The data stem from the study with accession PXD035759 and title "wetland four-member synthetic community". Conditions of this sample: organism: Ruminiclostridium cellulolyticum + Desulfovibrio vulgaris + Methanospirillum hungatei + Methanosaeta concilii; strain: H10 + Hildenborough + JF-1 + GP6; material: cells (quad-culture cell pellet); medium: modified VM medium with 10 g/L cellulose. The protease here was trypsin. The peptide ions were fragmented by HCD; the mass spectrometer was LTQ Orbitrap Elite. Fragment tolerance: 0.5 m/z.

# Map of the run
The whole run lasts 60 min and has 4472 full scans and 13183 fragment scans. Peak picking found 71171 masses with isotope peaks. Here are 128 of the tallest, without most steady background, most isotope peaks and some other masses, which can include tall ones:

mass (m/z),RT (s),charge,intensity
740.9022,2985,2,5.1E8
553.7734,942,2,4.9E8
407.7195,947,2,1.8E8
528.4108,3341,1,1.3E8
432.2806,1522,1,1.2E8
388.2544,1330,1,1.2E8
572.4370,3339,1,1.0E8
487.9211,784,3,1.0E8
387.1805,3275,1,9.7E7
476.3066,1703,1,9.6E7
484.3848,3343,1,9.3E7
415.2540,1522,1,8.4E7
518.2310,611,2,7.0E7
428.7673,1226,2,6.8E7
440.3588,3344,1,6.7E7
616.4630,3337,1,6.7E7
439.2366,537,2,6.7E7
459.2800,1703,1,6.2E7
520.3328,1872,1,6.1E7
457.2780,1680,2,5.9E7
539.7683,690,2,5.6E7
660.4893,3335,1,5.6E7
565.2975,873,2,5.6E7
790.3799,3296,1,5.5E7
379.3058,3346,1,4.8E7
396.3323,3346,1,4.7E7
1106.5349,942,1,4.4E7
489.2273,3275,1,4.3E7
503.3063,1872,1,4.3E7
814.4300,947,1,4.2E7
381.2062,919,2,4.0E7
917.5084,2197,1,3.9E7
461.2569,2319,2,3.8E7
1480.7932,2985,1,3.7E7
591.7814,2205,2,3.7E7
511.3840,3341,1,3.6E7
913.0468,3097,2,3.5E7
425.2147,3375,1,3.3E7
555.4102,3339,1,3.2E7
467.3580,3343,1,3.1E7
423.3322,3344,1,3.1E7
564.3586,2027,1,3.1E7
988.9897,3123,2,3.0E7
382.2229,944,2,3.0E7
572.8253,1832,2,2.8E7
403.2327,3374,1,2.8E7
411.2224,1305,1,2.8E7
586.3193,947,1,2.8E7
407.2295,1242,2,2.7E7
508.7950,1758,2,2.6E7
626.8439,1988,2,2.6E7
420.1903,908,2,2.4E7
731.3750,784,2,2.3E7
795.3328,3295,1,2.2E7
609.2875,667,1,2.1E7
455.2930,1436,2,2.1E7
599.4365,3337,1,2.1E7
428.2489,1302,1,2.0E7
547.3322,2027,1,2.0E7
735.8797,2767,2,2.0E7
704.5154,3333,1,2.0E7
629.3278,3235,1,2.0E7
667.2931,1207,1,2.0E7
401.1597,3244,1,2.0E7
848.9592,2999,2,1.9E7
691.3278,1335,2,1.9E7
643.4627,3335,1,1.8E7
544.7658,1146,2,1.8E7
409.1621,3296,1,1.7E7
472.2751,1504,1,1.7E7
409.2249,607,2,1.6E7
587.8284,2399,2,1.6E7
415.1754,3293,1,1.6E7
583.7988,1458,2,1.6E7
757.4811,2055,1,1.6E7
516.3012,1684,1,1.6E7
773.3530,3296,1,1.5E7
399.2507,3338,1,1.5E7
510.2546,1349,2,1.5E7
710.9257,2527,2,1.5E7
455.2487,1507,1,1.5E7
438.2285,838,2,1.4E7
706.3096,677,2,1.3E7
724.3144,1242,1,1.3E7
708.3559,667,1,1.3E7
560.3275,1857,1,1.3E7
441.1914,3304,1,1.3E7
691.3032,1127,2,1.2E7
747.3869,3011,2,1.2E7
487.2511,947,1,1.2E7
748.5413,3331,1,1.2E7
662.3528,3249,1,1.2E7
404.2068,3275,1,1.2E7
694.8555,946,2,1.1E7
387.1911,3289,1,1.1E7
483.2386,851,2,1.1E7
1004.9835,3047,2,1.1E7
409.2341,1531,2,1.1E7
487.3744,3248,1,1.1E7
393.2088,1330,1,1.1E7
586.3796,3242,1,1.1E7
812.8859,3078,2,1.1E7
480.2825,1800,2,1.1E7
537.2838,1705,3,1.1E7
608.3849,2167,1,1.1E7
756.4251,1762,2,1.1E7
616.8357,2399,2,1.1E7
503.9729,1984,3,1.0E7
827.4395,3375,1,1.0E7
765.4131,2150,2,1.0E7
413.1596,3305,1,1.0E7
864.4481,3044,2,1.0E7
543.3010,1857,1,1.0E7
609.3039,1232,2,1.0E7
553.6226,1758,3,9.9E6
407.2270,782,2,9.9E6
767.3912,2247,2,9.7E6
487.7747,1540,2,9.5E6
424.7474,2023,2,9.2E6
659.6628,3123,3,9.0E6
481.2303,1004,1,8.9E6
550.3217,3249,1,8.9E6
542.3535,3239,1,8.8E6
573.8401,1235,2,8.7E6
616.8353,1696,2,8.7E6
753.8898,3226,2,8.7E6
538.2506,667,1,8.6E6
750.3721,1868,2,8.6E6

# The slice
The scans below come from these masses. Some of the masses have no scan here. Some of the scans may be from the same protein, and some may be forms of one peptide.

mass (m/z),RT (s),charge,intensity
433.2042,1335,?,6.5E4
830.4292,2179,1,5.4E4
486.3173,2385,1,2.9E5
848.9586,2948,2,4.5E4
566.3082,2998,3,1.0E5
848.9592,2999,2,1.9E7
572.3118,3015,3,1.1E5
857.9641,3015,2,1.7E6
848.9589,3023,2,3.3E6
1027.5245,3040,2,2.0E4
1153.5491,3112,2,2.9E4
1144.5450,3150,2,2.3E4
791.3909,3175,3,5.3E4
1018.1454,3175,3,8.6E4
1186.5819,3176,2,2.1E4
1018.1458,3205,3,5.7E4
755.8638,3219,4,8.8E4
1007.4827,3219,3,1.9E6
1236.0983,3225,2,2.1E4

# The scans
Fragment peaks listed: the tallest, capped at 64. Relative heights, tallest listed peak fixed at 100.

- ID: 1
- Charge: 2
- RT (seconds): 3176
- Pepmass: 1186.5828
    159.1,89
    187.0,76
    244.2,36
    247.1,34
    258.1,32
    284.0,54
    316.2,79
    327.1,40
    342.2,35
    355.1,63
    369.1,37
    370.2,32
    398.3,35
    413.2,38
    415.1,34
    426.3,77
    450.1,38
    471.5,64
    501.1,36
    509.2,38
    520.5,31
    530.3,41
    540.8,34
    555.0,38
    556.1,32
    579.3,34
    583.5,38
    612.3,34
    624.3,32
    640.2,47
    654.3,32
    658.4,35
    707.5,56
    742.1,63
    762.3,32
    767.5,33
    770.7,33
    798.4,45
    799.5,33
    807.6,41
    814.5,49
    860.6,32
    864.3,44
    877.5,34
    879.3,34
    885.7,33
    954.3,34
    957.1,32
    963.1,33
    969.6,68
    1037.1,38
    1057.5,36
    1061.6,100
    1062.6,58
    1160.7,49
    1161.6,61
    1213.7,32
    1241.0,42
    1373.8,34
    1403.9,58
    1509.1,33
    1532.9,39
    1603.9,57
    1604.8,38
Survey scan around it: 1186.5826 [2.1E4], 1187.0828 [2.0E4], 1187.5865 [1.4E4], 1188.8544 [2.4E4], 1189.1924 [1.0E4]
Rank 1: ADEVPAWAEGWVALAVQEGVM[Oxidation]K
Est. probability: 99%
Other contenders: none close
From: SLH domain-containing protein (Ccel_3398, B8I1Q1)
Matched peaks: 187.0 b2 | 316.2 b3 | 579.3 y5 | 707.5 y6 | 877.5 y8 | 969.6 b9 | 1061.6 y10 | 1062.6 y10 M+1 | 1160.7 y11 | 1403.9 y13 | 1532.9 y14 | 1603.9 y15 | 1604.8 y15 M+1

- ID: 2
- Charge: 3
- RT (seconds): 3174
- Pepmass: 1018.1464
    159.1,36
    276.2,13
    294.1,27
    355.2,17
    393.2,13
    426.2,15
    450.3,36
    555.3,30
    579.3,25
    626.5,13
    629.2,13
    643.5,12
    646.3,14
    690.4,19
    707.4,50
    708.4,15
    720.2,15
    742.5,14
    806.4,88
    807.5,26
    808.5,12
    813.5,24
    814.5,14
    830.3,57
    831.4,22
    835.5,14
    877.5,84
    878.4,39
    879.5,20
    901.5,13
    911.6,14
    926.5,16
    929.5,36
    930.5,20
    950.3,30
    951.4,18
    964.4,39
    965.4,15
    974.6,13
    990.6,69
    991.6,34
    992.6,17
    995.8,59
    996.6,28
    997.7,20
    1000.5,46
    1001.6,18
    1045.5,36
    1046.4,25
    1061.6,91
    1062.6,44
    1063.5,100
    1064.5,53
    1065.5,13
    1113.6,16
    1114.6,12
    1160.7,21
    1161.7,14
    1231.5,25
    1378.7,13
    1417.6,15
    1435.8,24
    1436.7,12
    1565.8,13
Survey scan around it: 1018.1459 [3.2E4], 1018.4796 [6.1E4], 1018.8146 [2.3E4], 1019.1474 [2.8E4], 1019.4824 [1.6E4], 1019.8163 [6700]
Against scan 1, this peptide measures about 680.27 Da heavier. The two peak together, so the shorter may have broken off the longer in the ion source. Shared peaks include scan 1's y5, y6, y8, y10 and y11.
Rank 1: IASFDDADEVPAWAEGW[Dioxidation]VALAVQEGVM[Oxidation]K
Est. probability: 85%
Other contenders: anything else (15%)
From: SLH domain-containing protein (Ccel_3398, B8I1Q1)
Matched peaks: 159.1 imm(W) | 276.2 y2-H2O | 294.1 y2 | 393.2 y3 | 450.3 y4 | 579.3 y5 | 707.4 y6 | 708.4 y6 M+1 | 806.4 y7 | 807.5 y7 M+1 | 835.5 b8 | 877.5 y8 | 878.4 y8 M+1 | 911.6 y16²⁺ | 964.4 b9 | 965.4 b9 M+1 | 990.6 y9 | 991.6 y9 M+1 | 995.8 y18²⁺ | 1061.6 y10 | 1062.6 y10 M+1 | 1063.5 b10 | 1064.5 b10 M+1 | 1160.7 y11 | 1161.7 y11 M+1 | 1231.5 b12 | 1378.7 y12 | 1417.6 b13 | 1435.8 y13 | 1436.7 y13 M+1

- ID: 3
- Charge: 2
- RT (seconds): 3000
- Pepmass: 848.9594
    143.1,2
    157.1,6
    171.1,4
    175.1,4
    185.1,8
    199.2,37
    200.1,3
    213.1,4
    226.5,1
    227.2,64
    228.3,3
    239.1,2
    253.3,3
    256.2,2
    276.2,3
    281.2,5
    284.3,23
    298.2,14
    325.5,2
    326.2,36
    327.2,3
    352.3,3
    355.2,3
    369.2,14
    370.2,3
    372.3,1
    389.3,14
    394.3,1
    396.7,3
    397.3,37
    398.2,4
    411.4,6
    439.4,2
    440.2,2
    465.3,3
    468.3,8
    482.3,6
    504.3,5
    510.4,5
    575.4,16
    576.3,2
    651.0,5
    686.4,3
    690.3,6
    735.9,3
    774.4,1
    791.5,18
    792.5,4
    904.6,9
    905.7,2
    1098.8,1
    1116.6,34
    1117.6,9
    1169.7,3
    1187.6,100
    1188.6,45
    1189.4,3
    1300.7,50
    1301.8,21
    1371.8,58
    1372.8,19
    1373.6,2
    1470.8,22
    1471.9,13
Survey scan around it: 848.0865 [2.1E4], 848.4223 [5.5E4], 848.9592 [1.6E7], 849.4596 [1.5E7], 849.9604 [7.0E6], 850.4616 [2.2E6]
Rank 1: ILVAIAD[Dehydrated]DITDADLTR
Est. probability: 45%
Other contenders: ILVAIADD[Dehydrated]ITDADLTR (45%)
These differ only in where the modification sits.
From: SLH domain-containing protein (Ccel_3398, B8I1Q1)
Matched peaks (first sequence): 157.1 y1-H2O | 175.1 y1 | 199.2 a2 | 227.2 b2 | 276.2 y2 | 298.2 a3 | 326.2 b3 | 369.2 a4 | 372.3 y3-NH3 | 389.3 y3 | 397.3 b4 | 398.2 b4 M+1 | 504.3 y4 | 510.4 b5 | 575.4 y5 | 576.3 y5 M+1 | 651.0 y12²⁺ | 686.4 y13²⁺ | 690.3 y6 | 735.9 y14²⁺ | 774.4 y7-NH3 | 791.5 y7 | 904.6 y8 | 905.7 y8 M+1 | 1116.6 y10 | 1117.6 y10 M+1 | 1169.7 y11-H2O | 1187.6 y11 | 1188.6 y11 M+1 | 1300.7 y12 | 1301.8 y12 M+1 | 1371.8 y13 | 1372.8 y13 M+1 | 1470.8 y14 | 1471.9 y14 M+1

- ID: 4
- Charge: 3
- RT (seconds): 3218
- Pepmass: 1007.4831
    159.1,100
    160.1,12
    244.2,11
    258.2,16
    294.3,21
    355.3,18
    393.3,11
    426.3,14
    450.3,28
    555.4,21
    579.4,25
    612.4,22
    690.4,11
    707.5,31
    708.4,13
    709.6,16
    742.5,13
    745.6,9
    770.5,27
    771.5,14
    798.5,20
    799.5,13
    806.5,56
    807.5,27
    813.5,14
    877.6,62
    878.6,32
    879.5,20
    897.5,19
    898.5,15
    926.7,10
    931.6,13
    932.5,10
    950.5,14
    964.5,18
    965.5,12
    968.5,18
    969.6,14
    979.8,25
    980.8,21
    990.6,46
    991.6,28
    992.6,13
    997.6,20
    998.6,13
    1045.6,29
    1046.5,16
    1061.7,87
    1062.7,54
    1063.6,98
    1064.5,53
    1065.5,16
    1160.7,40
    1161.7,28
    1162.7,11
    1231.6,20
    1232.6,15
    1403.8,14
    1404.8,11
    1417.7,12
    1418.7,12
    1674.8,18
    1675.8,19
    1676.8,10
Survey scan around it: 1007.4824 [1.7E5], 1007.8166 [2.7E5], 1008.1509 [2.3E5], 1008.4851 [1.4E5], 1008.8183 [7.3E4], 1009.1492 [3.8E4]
Against scan 2, the neutral mass is about 31.99 Da lighter. Shared peaks include that scan's y4, y5, y6, y7, y8, y9, y10 and y11. Shifted by that mass, divided by the ion's charge: that scan's y13 to 1403.8, y18²⁺ to 979.8.
Rank 1: IASFDDADEVPAWAEGWVALAVQEGVM[Oxidation]K
Est. probability: 99%
Other contenders: none close
From: SLH domain-containing protein (Ccel_3398, B8I1Q1)
Matched peaks: 159.1 imm(W) | 244.2 a3 | 294.3 y2 | 393.3 y3 | 450.3 y4 | 579.4 y5 | 690.4 y6-NH3 | 707.5 y6 | 708.4 y6 M+1 | 709.6 b13²⁺ | 806.5 y7 | 807.5 y7 M+1 | 877.6 y8 | 878.6 y8 M+1 | 964.5 b9 | 965.5 b9 M+1 | 979.8 y18²⁺ | 990.6 y9 | 991.6 y9 M+1 | 1045.6 b10-H2O | 1046.5 b10-H2O M+1 | 1061.7 y10 | 1062.7 y10 M+1 | 1063.6 b10 | 1064.5 b10 M+1 | 1160.7 y11 | 1161.7 y11 M+1 | 1231.6 b12 | 1232.6 b12 M+1 | 1403.8 y13 | 1404.8 y13 M+1 | 1417.7 b13 | 1418.7 y26²⁺ | 1674.8 b16 | 1675.8 b16 M+1

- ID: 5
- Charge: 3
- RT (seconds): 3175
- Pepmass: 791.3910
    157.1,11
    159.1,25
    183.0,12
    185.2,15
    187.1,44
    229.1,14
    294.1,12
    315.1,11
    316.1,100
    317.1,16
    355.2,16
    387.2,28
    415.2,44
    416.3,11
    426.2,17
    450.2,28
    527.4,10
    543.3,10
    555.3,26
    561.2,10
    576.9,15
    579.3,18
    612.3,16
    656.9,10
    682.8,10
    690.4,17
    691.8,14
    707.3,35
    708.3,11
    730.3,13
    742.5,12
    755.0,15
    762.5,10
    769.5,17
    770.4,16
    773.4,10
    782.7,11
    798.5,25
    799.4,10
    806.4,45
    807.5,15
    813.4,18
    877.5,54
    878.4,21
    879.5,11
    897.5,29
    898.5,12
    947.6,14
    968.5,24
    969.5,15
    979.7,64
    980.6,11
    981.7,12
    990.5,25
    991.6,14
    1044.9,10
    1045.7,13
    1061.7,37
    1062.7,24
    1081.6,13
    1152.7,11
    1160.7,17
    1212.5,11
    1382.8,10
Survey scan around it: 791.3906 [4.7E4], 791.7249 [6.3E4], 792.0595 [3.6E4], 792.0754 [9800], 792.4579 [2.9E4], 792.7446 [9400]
The same neutral mass as scan 1, at another charge and at about the same time. Recurring here: scan 1's b2, b3, y5, y6, y8, y10 and y11.
Rank 1: ADEVPAWAEGWVALAVQEGVM[Oxidation]K
Est. probability: 99%
Other contenders: none close
From: SLH domain-containing protein (Ccel_3398, B8I1Q1)
Matched peaks: 187.1 b2 | 294.1 y2 | 316.1 b3 | 387.2 a4 | 415.2 b4 | 416.3 b4 M+1 | 450.2 y4 | 555.3 a6 | 561.2 y5-H2O | 579.3 y5 | 682.8 b13-H2O²⁺ | 691.8 b13²⁺ | 707.3 y6 | 708.3 y6 M+1 | 769.5 b7 | 806.4 y7 | 807.5 y7 M+1 | 877.5 y8 | 878.4 y8 M+1 | 897.5 b17²⁺ | 979.7 y18²⁺ | 981.7 b19-H2O²⁺ | 990.5 y9 | 991.6 y9 M+1 | 1061.7 y10 | 1062.7 y10 M+1 | 1160.7 y11 | 1212.5 b11 | 1382.8 b13

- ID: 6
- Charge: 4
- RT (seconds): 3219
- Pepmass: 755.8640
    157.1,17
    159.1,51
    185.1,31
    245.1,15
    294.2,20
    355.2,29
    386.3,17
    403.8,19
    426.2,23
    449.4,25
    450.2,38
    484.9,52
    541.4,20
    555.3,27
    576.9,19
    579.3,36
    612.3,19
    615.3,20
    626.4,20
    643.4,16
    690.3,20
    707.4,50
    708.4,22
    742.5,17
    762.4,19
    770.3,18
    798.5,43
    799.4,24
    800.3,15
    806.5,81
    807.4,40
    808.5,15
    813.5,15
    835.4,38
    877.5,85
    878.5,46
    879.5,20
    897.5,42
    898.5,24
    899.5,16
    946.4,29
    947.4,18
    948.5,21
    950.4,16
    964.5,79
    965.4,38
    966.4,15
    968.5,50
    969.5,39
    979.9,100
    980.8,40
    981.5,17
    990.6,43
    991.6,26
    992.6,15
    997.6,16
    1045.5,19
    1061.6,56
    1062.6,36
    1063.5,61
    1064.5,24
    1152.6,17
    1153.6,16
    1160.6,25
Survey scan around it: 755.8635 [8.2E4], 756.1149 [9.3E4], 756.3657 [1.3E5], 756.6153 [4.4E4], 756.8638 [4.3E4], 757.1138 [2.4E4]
The same neutral mass as scan 4, at another charge and at about the same time. The peaks in common include scan 4's y5, y6, y7, y8, y9, y10, y11 and y18²⁺.
Rank 1: IASFDDADEVPAWAEGWVALAVQEGVM[Oxidation]K
Est. probability: 90%
Other contenders: none close
From: SLH domain-containing protein (Ccel_3398, B8I1Q1)
Matched peaks: 157.1 a2 | 159.1 imm(W) | 185.1 b2 | 294.2 y2 | 403.8 y7²⁺ | 450.2 y4 | 579.3 y5 | 690.3 y6-NH3 | 707.4 y6 | 708.4 y6 M+1 | 806.5 y7 | 807.4 y7 M+1 | 835.4 b8 | 877.5 y8 | 878.5 y8 M+1 | 946.4 b9-H2O | 947.4 b9-H2O M+1 | 964.5 b9 | 965.4 b9 M+1 | 979.9 y18²⁺ | 990.6 y9 | 991.6 y9 M+1 | 1045.5 b10-H2O | 1061.6 y10 | 1062.6 y10 M+1 | 1063.5 b10 | 1064.5 b10 M+1 | 1160.6 y11

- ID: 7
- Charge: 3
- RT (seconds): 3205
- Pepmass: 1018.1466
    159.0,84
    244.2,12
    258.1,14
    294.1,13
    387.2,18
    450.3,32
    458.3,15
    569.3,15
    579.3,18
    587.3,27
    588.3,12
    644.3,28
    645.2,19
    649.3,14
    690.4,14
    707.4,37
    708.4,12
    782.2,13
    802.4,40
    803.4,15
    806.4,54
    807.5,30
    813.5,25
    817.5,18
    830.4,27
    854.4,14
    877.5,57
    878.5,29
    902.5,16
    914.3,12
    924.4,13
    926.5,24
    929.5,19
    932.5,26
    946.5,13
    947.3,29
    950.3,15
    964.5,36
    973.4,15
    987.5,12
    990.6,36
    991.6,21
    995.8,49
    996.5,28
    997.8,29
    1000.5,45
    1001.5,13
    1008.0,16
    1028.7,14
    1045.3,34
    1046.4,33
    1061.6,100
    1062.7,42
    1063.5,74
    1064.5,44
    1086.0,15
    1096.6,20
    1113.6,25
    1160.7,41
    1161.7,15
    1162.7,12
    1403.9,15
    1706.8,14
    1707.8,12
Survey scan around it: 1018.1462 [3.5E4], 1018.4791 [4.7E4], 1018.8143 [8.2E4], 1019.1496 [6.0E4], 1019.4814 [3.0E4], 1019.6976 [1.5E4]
Same precursor as scan 2. A modification may sit on another residue here, which would move the fragments between the two sites. The peaks in common include that scan's y5, y6, y7, y8, y9, y10, y11 and y18²⁺.
Rank 1: IASFDDADEVPAW[Dioxidation]AEGWVALAVQEGVM[Oxidation]K
Est. probability: 75%
Other contenders: IASFDDADEVPAWAEGW[Dioxidation]VALAVQEGVM[Oxidation]K (5%); anything else (20%)
These differ only in where the modification sits.
From: SLH domain-containing protein (Ccel_3398, B8I1Q1)
Matched peaks (first sequence): 159.0 imm(W) | 244.2 a3 | 294.1 y2 | 450.3 y4 | 579.3 y5 | 649.3 b6 | 690.4 y6-NH3 | 707.4 y6 | 708.4 y6 M+1 | 802.4 y15²⁺ | 806.4 y7 | 807.5 y7 M+1 | 817.5 b8-H2O | 877.5 y8 | 878.5 y8 M+1 | 902.5 y16-H2O²⁺ | 947.3 y17²⁺ or b17²⁺ | 964.5 b9 | 990.6 y9 | 991.6 y9 M+1 | 995.8 y18²⁺ | 996.5 b18²⁺ | 1045.3 y19²⁺ | 1061.6 y10 | 1062.7 y10 M+1 | 1063.5 b10 | 1064.5 b10 M+1 | 1160.7 y11 | 1161.7 y11 M+1 | 1403.9 y13 | 1706.8 b16 | 1707.8 b16 M+1

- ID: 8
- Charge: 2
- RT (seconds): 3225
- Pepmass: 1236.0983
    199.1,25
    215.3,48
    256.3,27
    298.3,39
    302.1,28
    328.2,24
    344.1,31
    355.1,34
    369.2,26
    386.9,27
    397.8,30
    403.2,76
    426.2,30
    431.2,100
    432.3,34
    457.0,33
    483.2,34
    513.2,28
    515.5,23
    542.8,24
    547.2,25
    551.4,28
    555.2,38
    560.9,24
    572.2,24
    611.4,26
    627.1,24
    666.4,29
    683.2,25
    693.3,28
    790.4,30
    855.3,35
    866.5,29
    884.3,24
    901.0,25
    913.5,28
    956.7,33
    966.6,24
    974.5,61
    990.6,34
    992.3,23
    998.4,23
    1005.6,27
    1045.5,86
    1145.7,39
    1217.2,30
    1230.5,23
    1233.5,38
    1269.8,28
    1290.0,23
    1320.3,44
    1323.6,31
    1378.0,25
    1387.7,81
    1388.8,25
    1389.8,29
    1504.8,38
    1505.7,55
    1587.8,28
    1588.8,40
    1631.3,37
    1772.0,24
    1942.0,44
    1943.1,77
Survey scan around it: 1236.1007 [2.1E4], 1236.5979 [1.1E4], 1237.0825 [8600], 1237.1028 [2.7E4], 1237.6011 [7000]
Rank 1: DADEVPAWAEGWVALAVQEGVMK
Est. probability: 90%
Other contenders: none close
From: SLH domain-containing protein (Ccel_3398, B8I1Q1)
Matched peaks: 302.1 b3 | 403.2 a4 | 431.2 b4 | 432.3 b4 M+1 | 513.2 b5-NH3 | 627.1 b6 | 790.4 y7 | 866.5 b8-H2O | 884.3 b8 | 974.5 y9 | 1045.5 y10 | 1387.7 y13 | 1388.8 y13 M+1 | 1587.8 y15 | 1942.0 y18

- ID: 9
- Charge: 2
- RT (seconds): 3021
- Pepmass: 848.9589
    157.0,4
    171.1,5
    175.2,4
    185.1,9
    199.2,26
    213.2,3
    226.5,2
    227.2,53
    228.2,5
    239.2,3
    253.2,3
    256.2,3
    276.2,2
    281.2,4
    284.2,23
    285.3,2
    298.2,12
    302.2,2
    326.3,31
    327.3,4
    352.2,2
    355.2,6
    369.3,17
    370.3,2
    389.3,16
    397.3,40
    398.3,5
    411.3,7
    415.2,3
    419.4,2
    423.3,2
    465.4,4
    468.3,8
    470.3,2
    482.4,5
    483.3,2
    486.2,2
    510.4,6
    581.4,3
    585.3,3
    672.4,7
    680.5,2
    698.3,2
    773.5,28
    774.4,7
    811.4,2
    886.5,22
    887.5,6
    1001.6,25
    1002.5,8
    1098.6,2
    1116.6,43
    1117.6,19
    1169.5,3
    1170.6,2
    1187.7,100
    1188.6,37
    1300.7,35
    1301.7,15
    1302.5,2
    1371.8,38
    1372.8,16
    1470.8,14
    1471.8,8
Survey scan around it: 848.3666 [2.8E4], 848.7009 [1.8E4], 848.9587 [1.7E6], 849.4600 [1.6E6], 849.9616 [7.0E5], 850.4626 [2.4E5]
Rank 1: ILVAIADDITDAD[Dehydrated]LTR
Est. probability: 75%
Other contenders: ILVAIADDITD[Dehydrated]ADLTR (10%)
These differ only in where the modification sits.
From: SLH domain-containing protein (Ccel_3398, B8I1Q1)
Matched peaks (first sequence): 175.2 y1 | 199.2 a2 | 227.2 b2 | 276.2 y2 | 298.2 a3 | 326.3 b3 | 369.3 a4 | 389.3 y3 | 397.3 b4 | 398.3 b4 M+1 | 468.3 y4-H2O | 482.4 a5 | 486.2 y4 | 510.4 b5 | 581.4 b6 | 585.3 y11-H2O²⁺ | 672.4 y6 | 773.5 y7 | 774.4 y7 M+1 | 811.4 b8 | 886.5 y8 | 887.5 y8 M+1 | 1001.6 y9 | 1002.5 y9 M+1 | 1098.6 y10-H2O | 1116.6 y10 | 1117.6 y10 M+1 | 1169.5 y11-H2O | 1187.7 y11 | 1188.6 y11 M+1 | 1300.7 y12 | 1301.7 y12 M+1 | 1371.8 y13 | 1372.8 y13 M+1 | 1470.8 y14 | 1471.8 y14 M+1

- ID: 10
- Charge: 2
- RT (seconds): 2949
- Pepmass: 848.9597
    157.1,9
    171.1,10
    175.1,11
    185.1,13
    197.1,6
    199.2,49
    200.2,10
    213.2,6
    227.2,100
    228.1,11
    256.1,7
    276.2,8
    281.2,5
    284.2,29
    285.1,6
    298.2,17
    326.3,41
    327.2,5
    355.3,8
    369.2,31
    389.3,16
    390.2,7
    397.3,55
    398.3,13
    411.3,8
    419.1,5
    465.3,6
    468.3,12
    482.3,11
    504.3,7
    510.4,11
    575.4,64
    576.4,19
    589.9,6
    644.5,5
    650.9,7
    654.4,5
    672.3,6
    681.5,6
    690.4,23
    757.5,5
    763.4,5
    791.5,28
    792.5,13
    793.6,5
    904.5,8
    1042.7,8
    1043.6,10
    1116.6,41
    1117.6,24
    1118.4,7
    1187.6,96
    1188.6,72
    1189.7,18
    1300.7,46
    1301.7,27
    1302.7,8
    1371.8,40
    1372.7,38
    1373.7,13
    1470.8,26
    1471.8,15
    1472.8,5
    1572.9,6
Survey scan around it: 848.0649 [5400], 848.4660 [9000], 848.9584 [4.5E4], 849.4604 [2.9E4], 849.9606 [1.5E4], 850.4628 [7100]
Rank 1: ILVAIAD[Dehydrated]DITDADLTR
Est. probability: 45%
Other contenders: ILVAIADD[Dehydrated]ITDADLTR (45%)
These differ only in where the modification sits.
From: SLH domain-containing protein (Ccel_3398, B8I1Q1)
Matched peaks (first sequence): 157.1 y1-H2O | 175.1 y1 | 199.2 a2 | 227.2 b2 | 276.2 y2 | 298.2 a3 | 326.3 b3 | 389.3 y3 | 397.3 b4 | 398.3 b4 M+1 | 482.3 a5 | 504.3 y4 | 510.4 b5 or y9²⁺ | 575.4 y5 | 576.4 y5 M+1 | 650.9 y12²⁺ | 690.4 y6 | 791.5 y7 | 904.5 y8 | 1116.6 y10 | 1117.6 y10 M+1 | 1187.6 y11 | 1188.6 y11 M+1 | 1300.7 y12 | 1301.7 y12 M+1 | 1371.8 y13 | 1372.7 y13 M+1 | 1470.8 y14 | 1471.8 y14 M+1

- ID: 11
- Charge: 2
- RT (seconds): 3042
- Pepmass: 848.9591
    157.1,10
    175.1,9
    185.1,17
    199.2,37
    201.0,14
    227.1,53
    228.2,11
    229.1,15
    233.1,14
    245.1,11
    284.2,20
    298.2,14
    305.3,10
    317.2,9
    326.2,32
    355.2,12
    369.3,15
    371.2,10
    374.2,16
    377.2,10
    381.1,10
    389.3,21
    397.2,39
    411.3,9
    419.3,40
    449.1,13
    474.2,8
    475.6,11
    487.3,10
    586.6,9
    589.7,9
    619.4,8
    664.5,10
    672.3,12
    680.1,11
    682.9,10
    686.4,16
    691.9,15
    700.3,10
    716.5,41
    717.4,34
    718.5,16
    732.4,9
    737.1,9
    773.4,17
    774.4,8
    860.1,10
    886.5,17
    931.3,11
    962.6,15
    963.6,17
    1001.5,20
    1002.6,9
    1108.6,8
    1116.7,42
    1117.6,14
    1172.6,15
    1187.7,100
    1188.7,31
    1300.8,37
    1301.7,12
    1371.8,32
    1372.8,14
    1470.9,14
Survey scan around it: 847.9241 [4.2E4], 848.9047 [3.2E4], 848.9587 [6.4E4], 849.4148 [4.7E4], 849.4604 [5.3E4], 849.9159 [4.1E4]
Rank 1: ILVAIADDITD[Dehydrated]ADLTR
Est. probability: 55%
Other contenders: ILVAIADDITDAD[Dehydrated]LTR (25%); anything else (20%)
These differ only in where the modification sits.
From: SLH domain-containing protein (Ccel_3398, B8I1Q1), if the peptide is right
Matched peaks (first sequence): 157.1 y1-H2O | 175.1 y1 | 199.2 a2 | 227.1 b2 | 298.2 a3 | 326.2 b3 | 369.3 a4 | 389.3 y3 | 397.2 b4 | 487.3 y4-NH3 | 672.3 y6 | 686.4 y13²⁺ | 773.4 y7 | 774.4 y7 M+1 | 886.5 y8 | 1001.5 y9 | 1002.6 y9 M+1 | 1116.7 y10 | 1117.6 y10 M+1 | 1187.7 y11 | 1188.7 y11 M+1 | 1300.8 y12 | 1301.7 y12 M+1 | 1371.8 y13 | 1372.8 y13 M+1 | 1470.9 y14

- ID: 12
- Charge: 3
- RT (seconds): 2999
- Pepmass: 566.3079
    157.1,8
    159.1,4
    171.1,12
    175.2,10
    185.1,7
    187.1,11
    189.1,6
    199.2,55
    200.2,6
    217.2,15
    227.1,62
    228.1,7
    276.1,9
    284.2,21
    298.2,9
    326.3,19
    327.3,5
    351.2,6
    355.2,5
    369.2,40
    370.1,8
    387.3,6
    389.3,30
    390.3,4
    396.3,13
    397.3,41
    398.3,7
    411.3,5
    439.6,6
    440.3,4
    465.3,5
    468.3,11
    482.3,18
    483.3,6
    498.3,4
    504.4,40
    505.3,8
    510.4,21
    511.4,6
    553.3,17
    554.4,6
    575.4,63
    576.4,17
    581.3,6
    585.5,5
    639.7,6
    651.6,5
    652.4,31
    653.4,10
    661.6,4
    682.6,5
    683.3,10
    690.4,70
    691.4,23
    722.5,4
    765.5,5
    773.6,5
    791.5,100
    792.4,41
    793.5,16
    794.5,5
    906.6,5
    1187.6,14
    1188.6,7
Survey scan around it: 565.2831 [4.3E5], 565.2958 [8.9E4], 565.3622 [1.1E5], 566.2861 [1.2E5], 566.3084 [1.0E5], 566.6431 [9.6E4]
Rank 1: ILVAIAD[Dehydrated]DITDADLTR
Est. probability: 50%
Other contenders: ILVAIADD[Dehydrated]ITDADLTR (40%)
These differ only in where the modification sits.
From: SLH domain-containing protein (Ccel_3398, B8I1Q1)
Matched peaks (first sequence): 157.1 y1-H2O | 175.2 y1 | 199.2 a2 | 227.1 b2 | 276.1 y2 | 326.3 b3 | 389.3 y3 | 390.3 y3 M+1 | 396.3 y7²⁺ | 397.3 b4 or b8²⁺ | 504.4 y4 | 505.3 y4 M+1 | 510.4 y9²⁺ or b5 | 575.4 y5 | 576.4 y5 M+1 | 581.3 b6 | 585.5 y11-H2O²⁺ | 690.4 y6 | 691.4 y6 M+1 | 791.5 y7 | 906.6 b9 | 1187.6 y11 | 1188.6 y11 M+1

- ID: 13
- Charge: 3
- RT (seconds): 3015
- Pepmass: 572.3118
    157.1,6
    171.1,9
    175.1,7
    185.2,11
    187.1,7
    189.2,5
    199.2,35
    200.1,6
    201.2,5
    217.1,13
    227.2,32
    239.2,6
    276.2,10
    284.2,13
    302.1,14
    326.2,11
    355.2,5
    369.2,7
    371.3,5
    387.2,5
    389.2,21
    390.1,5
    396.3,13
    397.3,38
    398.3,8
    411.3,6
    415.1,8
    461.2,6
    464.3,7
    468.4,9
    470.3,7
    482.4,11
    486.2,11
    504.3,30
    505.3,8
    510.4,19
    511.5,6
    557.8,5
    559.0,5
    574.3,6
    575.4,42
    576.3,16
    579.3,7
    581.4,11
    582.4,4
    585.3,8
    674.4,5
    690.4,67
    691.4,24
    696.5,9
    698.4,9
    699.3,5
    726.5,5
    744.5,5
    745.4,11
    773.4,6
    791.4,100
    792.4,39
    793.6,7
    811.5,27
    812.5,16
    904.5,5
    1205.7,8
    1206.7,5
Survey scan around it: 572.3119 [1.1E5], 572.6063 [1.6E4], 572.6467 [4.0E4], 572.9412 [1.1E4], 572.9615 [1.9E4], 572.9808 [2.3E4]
Rank 1: ILVAIADDITDADLTR
Est. probability: 99%
Other contenders: none close
From: SLH domain-containing protein (Ccel_3398, B8I1Q1)
Matched peaks: 157.1 y1-H2O | 175.1 y1 | 199.2 a2 | 227.2 b2 | 276.2 y2 | 326.2 b3 | 371.3 y3-H2O | 389.2 y3 | 390.1 y3 M+1 | 396.3 y7²⁺ | 397.3 b4 | 398.3 b4 M+1 | 482.4 a5 | 486.2 y4-H2O | 504.3 y4 | 505.3 y4 M+1 | 510.4 b5 or y9²⁺ | 575.4 y5 | 576.3 y5 M+1 | 581.4 b6 | 582.4 b6 M+1 | 690.4 y6 | 691.4 y6 M+1 | 696.5 b7 | 773.4 y7-H2O | 791.4 y7 | 792.4 y7 M+1 | 811.5 b8 | 812.5 b8 M+1 | 904.5 y8 | 1205.7 y11 | 1206.7 y11 M+1

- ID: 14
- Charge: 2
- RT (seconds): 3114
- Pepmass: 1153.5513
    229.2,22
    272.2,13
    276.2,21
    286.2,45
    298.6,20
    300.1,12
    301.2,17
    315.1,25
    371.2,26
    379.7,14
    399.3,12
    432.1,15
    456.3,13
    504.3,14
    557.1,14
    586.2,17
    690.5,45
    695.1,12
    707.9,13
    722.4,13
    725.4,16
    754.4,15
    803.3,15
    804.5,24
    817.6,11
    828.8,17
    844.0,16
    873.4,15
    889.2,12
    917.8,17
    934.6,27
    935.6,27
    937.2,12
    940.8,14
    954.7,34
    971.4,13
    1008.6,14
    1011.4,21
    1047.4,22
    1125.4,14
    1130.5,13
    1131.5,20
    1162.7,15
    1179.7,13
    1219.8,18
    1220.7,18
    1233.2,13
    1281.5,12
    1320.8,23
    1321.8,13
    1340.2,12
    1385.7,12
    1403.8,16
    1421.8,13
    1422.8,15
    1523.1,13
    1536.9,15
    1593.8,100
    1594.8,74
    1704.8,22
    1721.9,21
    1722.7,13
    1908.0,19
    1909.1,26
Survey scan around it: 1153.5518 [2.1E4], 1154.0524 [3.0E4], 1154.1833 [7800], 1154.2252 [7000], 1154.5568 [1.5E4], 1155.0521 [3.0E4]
Rank 1: DLGIWQGDTTGDLMLGEDLTR
Est. probability: 99%
Other contenders: none close
From: SLH domain-containing protein (Ccel_3398, B8I1Q1)
Matched peaks: 229.2 b2 | 276.2 y2 | 286.2 b3 | 371.2 a4 or y3-H2O | 399.3 b4 | 504.3 y4 | 690.5 y6 | 934.6 y8 | 954.7 y17²⁺ | 1162.7 y10 | 1219.8 y11 | 1320.8 y12 | 1321.8 y12 M+1 | 1421.8 y13 | 1536.9 y14 | 1593.8 y15 | 1594.8 y15 M+1 | 1704.8 y16-NH3 | 1721.9 y16 | 1722.7 y16 M+1 | 1908.0 y17 | 1909.1 y17 M+1

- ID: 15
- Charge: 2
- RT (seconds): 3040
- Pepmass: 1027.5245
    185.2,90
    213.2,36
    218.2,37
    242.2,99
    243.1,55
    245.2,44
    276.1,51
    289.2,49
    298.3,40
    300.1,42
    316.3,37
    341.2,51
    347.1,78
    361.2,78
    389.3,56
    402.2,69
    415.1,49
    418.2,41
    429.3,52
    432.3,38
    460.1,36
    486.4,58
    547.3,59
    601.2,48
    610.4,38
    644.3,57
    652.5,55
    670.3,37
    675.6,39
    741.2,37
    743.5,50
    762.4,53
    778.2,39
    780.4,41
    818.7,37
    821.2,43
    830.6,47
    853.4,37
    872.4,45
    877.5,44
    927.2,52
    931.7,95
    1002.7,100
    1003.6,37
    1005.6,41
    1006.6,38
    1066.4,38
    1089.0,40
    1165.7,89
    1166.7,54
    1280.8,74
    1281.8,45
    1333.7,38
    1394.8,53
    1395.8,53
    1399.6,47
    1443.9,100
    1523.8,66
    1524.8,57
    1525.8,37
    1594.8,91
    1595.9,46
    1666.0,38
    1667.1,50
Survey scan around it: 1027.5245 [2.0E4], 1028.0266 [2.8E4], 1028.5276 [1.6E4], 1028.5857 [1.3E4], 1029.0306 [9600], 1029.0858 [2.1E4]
Rank 1: ALGFAAENDYATSVELLAAK
Est. probability: 99%
Other contenders: none close
From: SLH domain-containing protein (Ccel_3398, B8I1Q1)
Matched peaks: 185.2 b2 | 218.2 y2 | 242.2 b3 | 289.2 y3 | 389.3 b4 | 402.2 y4 | 644.3 y6 | 743.5 y7 | 762.4 y14²⁺ | 830.6 y8 | 931.7 y9 | 1002.7 y10 | 1003.6 y10 M+1 | 1165.7 y11 | 1166.7 y11 M+1 | 1280.8 y12 | 1281.8 y12 M+1 | 1394.8 y13 | 1395.8 y13 M+1 | 1523.8 y14 | 1524.8 y14 M+1 | 1594.8 y15 | 1595.9 y15 M+1 | 1666.0 y16

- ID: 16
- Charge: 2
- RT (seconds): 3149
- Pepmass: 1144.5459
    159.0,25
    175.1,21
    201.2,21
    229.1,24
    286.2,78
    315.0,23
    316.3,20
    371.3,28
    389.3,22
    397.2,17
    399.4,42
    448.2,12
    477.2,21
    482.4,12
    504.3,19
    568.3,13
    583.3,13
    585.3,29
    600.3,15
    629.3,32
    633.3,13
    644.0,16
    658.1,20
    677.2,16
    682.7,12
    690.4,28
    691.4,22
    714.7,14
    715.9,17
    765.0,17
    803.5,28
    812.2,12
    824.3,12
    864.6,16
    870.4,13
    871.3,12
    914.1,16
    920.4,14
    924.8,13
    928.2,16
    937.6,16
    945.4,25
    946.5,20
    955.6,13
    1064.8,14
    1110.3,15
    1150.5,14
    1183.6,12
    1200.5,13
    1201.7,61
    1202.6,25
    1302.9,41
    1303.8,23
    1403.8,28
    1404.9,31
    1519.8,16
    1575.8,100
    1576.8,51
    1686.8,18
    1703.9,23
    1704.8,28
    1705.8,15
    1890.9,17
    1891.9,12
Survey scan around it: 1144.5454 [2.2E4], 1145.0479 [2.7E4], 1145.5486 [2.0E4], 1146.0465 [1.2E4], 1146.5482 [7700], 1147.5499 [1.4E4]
Compared with scan 14, the neutral mass is about 18.01 Da lighter. Recurring here: that scan's b2, b3, b4, y4 and y6. Moved by the same mass: that scan's y11 to 1201.7, y12 to 1302.9, y13 to 1403.8, y15 to 1575.8, y16 to 1703.9.
Rank 1: DLGIWQGDTTGD[Dehydrated]LMLGEDLTR
Est. probability: 80%
Other contenders: anything else (20%)
From: SLH domain-containing protein (Ccel_3398, B8I1Q1), if the peptide is right
Matched peaks: 159.0 imm(W) | 175.1 y1 | 201.2 a2 | 229.1 b2 | 286.2 b3 | 371.3 a4 or y3-H2O | 389.3 y3 | 399.4 b4 | 504.3 y4 | 568.3 b5-NH3 | 585.3 b5 | 633.3 y5 | 690.4 y6 | 803.5 y7 | 1183.6 y11-H2O | 1201.7 y11 | 1202.6 y11 M+1 | 1302.9 y12 | 1303.8 y12 M+1 | 1403.8 y13 | 1404.9 y13 M+1 | 1575.8 y15 | 1576.8 y15 M+1 | 1686.8 y16-NH3 | 1703.9 y16 | 1704.8 y16 M+1

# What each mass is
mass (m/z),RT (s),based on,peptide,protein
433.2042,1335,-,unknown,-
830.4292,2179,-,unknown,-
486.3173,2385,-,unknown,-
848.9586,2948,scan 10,ILVAIAD[Dehydrated]DITDADLTR (site uncertain),SLH domain-containing protein (B8I1Q1)
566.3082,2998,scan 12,ILVAIAD[Dehydrated]DITDADLTR (site uncertain),SLH domain-containing protein (B8I1Q1)
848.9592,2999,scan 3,ILVAIAD[Dehydrated]DITDADLTR (site uncertain),SLH domain-containing protein (B8I1Q1)
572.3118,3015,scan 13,ILVAIADDITDADLTR,SLH domain-containing protein (B8I1Q1)
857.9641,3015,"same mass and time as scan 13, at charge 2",ILVAIADDITDADLTR,SLH domain-containing protein (B8I1Q1)
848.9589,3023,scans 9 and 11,ILVAIADDITDAD[Dehydrated]LTR (site uncertain),SLH domain-containing protein (B8I1Q1)
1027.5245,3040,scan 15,ALGFAAENDYATSVELLAAK,SLH domain-containing protein (B8I1Q1)
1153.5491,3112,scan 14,DLGIWQGDTTGDLMLGEDLTR,SLH domain-containing protein (B8I1Q1)
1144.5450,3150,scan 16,DLGIWQGDTTGD[Dehydrated]LMLGEDLTR (uncertain),"SLH domain-containing protein (B8I1Q1), if the peptide is right"
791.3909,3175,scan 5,ADEVPAWAEGWVALAVQEGVM[Oxidation]K,SLH domain-containing protein (B8I1Q1)
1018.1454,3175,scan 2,IASFDDADEVPAWAEGW[Dioxidation]VALAVQEGVM[Oxidation]K,SLH domain-containing protein (B8I1Q1)
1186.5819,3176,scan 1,ADEVPAWAEGWVALAVQEGVM[Oxidation]K,SLH domain-containing protein (B8I1Q1)
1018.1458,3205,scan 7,IASFDDADEVPAW[Dioxidation]AEGWVALAVQEGVM[Oxidation]K (site uncertain),SLH domain-containing protein (B8I1Q1)
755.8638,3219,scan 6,IASFDDADEVPAWAEGWVALAVQEGVM[Oxidation]K,SLH domain-containing protein (B8I1Q1)
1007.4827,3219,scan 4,IASFDDADEVPAWAEGWVALAVQEGVM[Oxidation]K,SLH domain-containing protein (B8I1Q1)
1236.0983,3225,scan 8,DADEVPAWAEGWVALAVQEGVMK,SLH domain-containing protein (B8I1Q1)

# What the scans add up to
- Scans 1, 2, 3, 4, 5, 6, 7, 8, 9, 10, 12, 13, 14 and 15: 6 peptides of SLH domain-containing protein (Ccel_3398, B8I1Q1). These scans cover residues 42-62, 89-116, 140-159 and 164-179 of its 974 residues. Scans 11 and 16 may belong here too.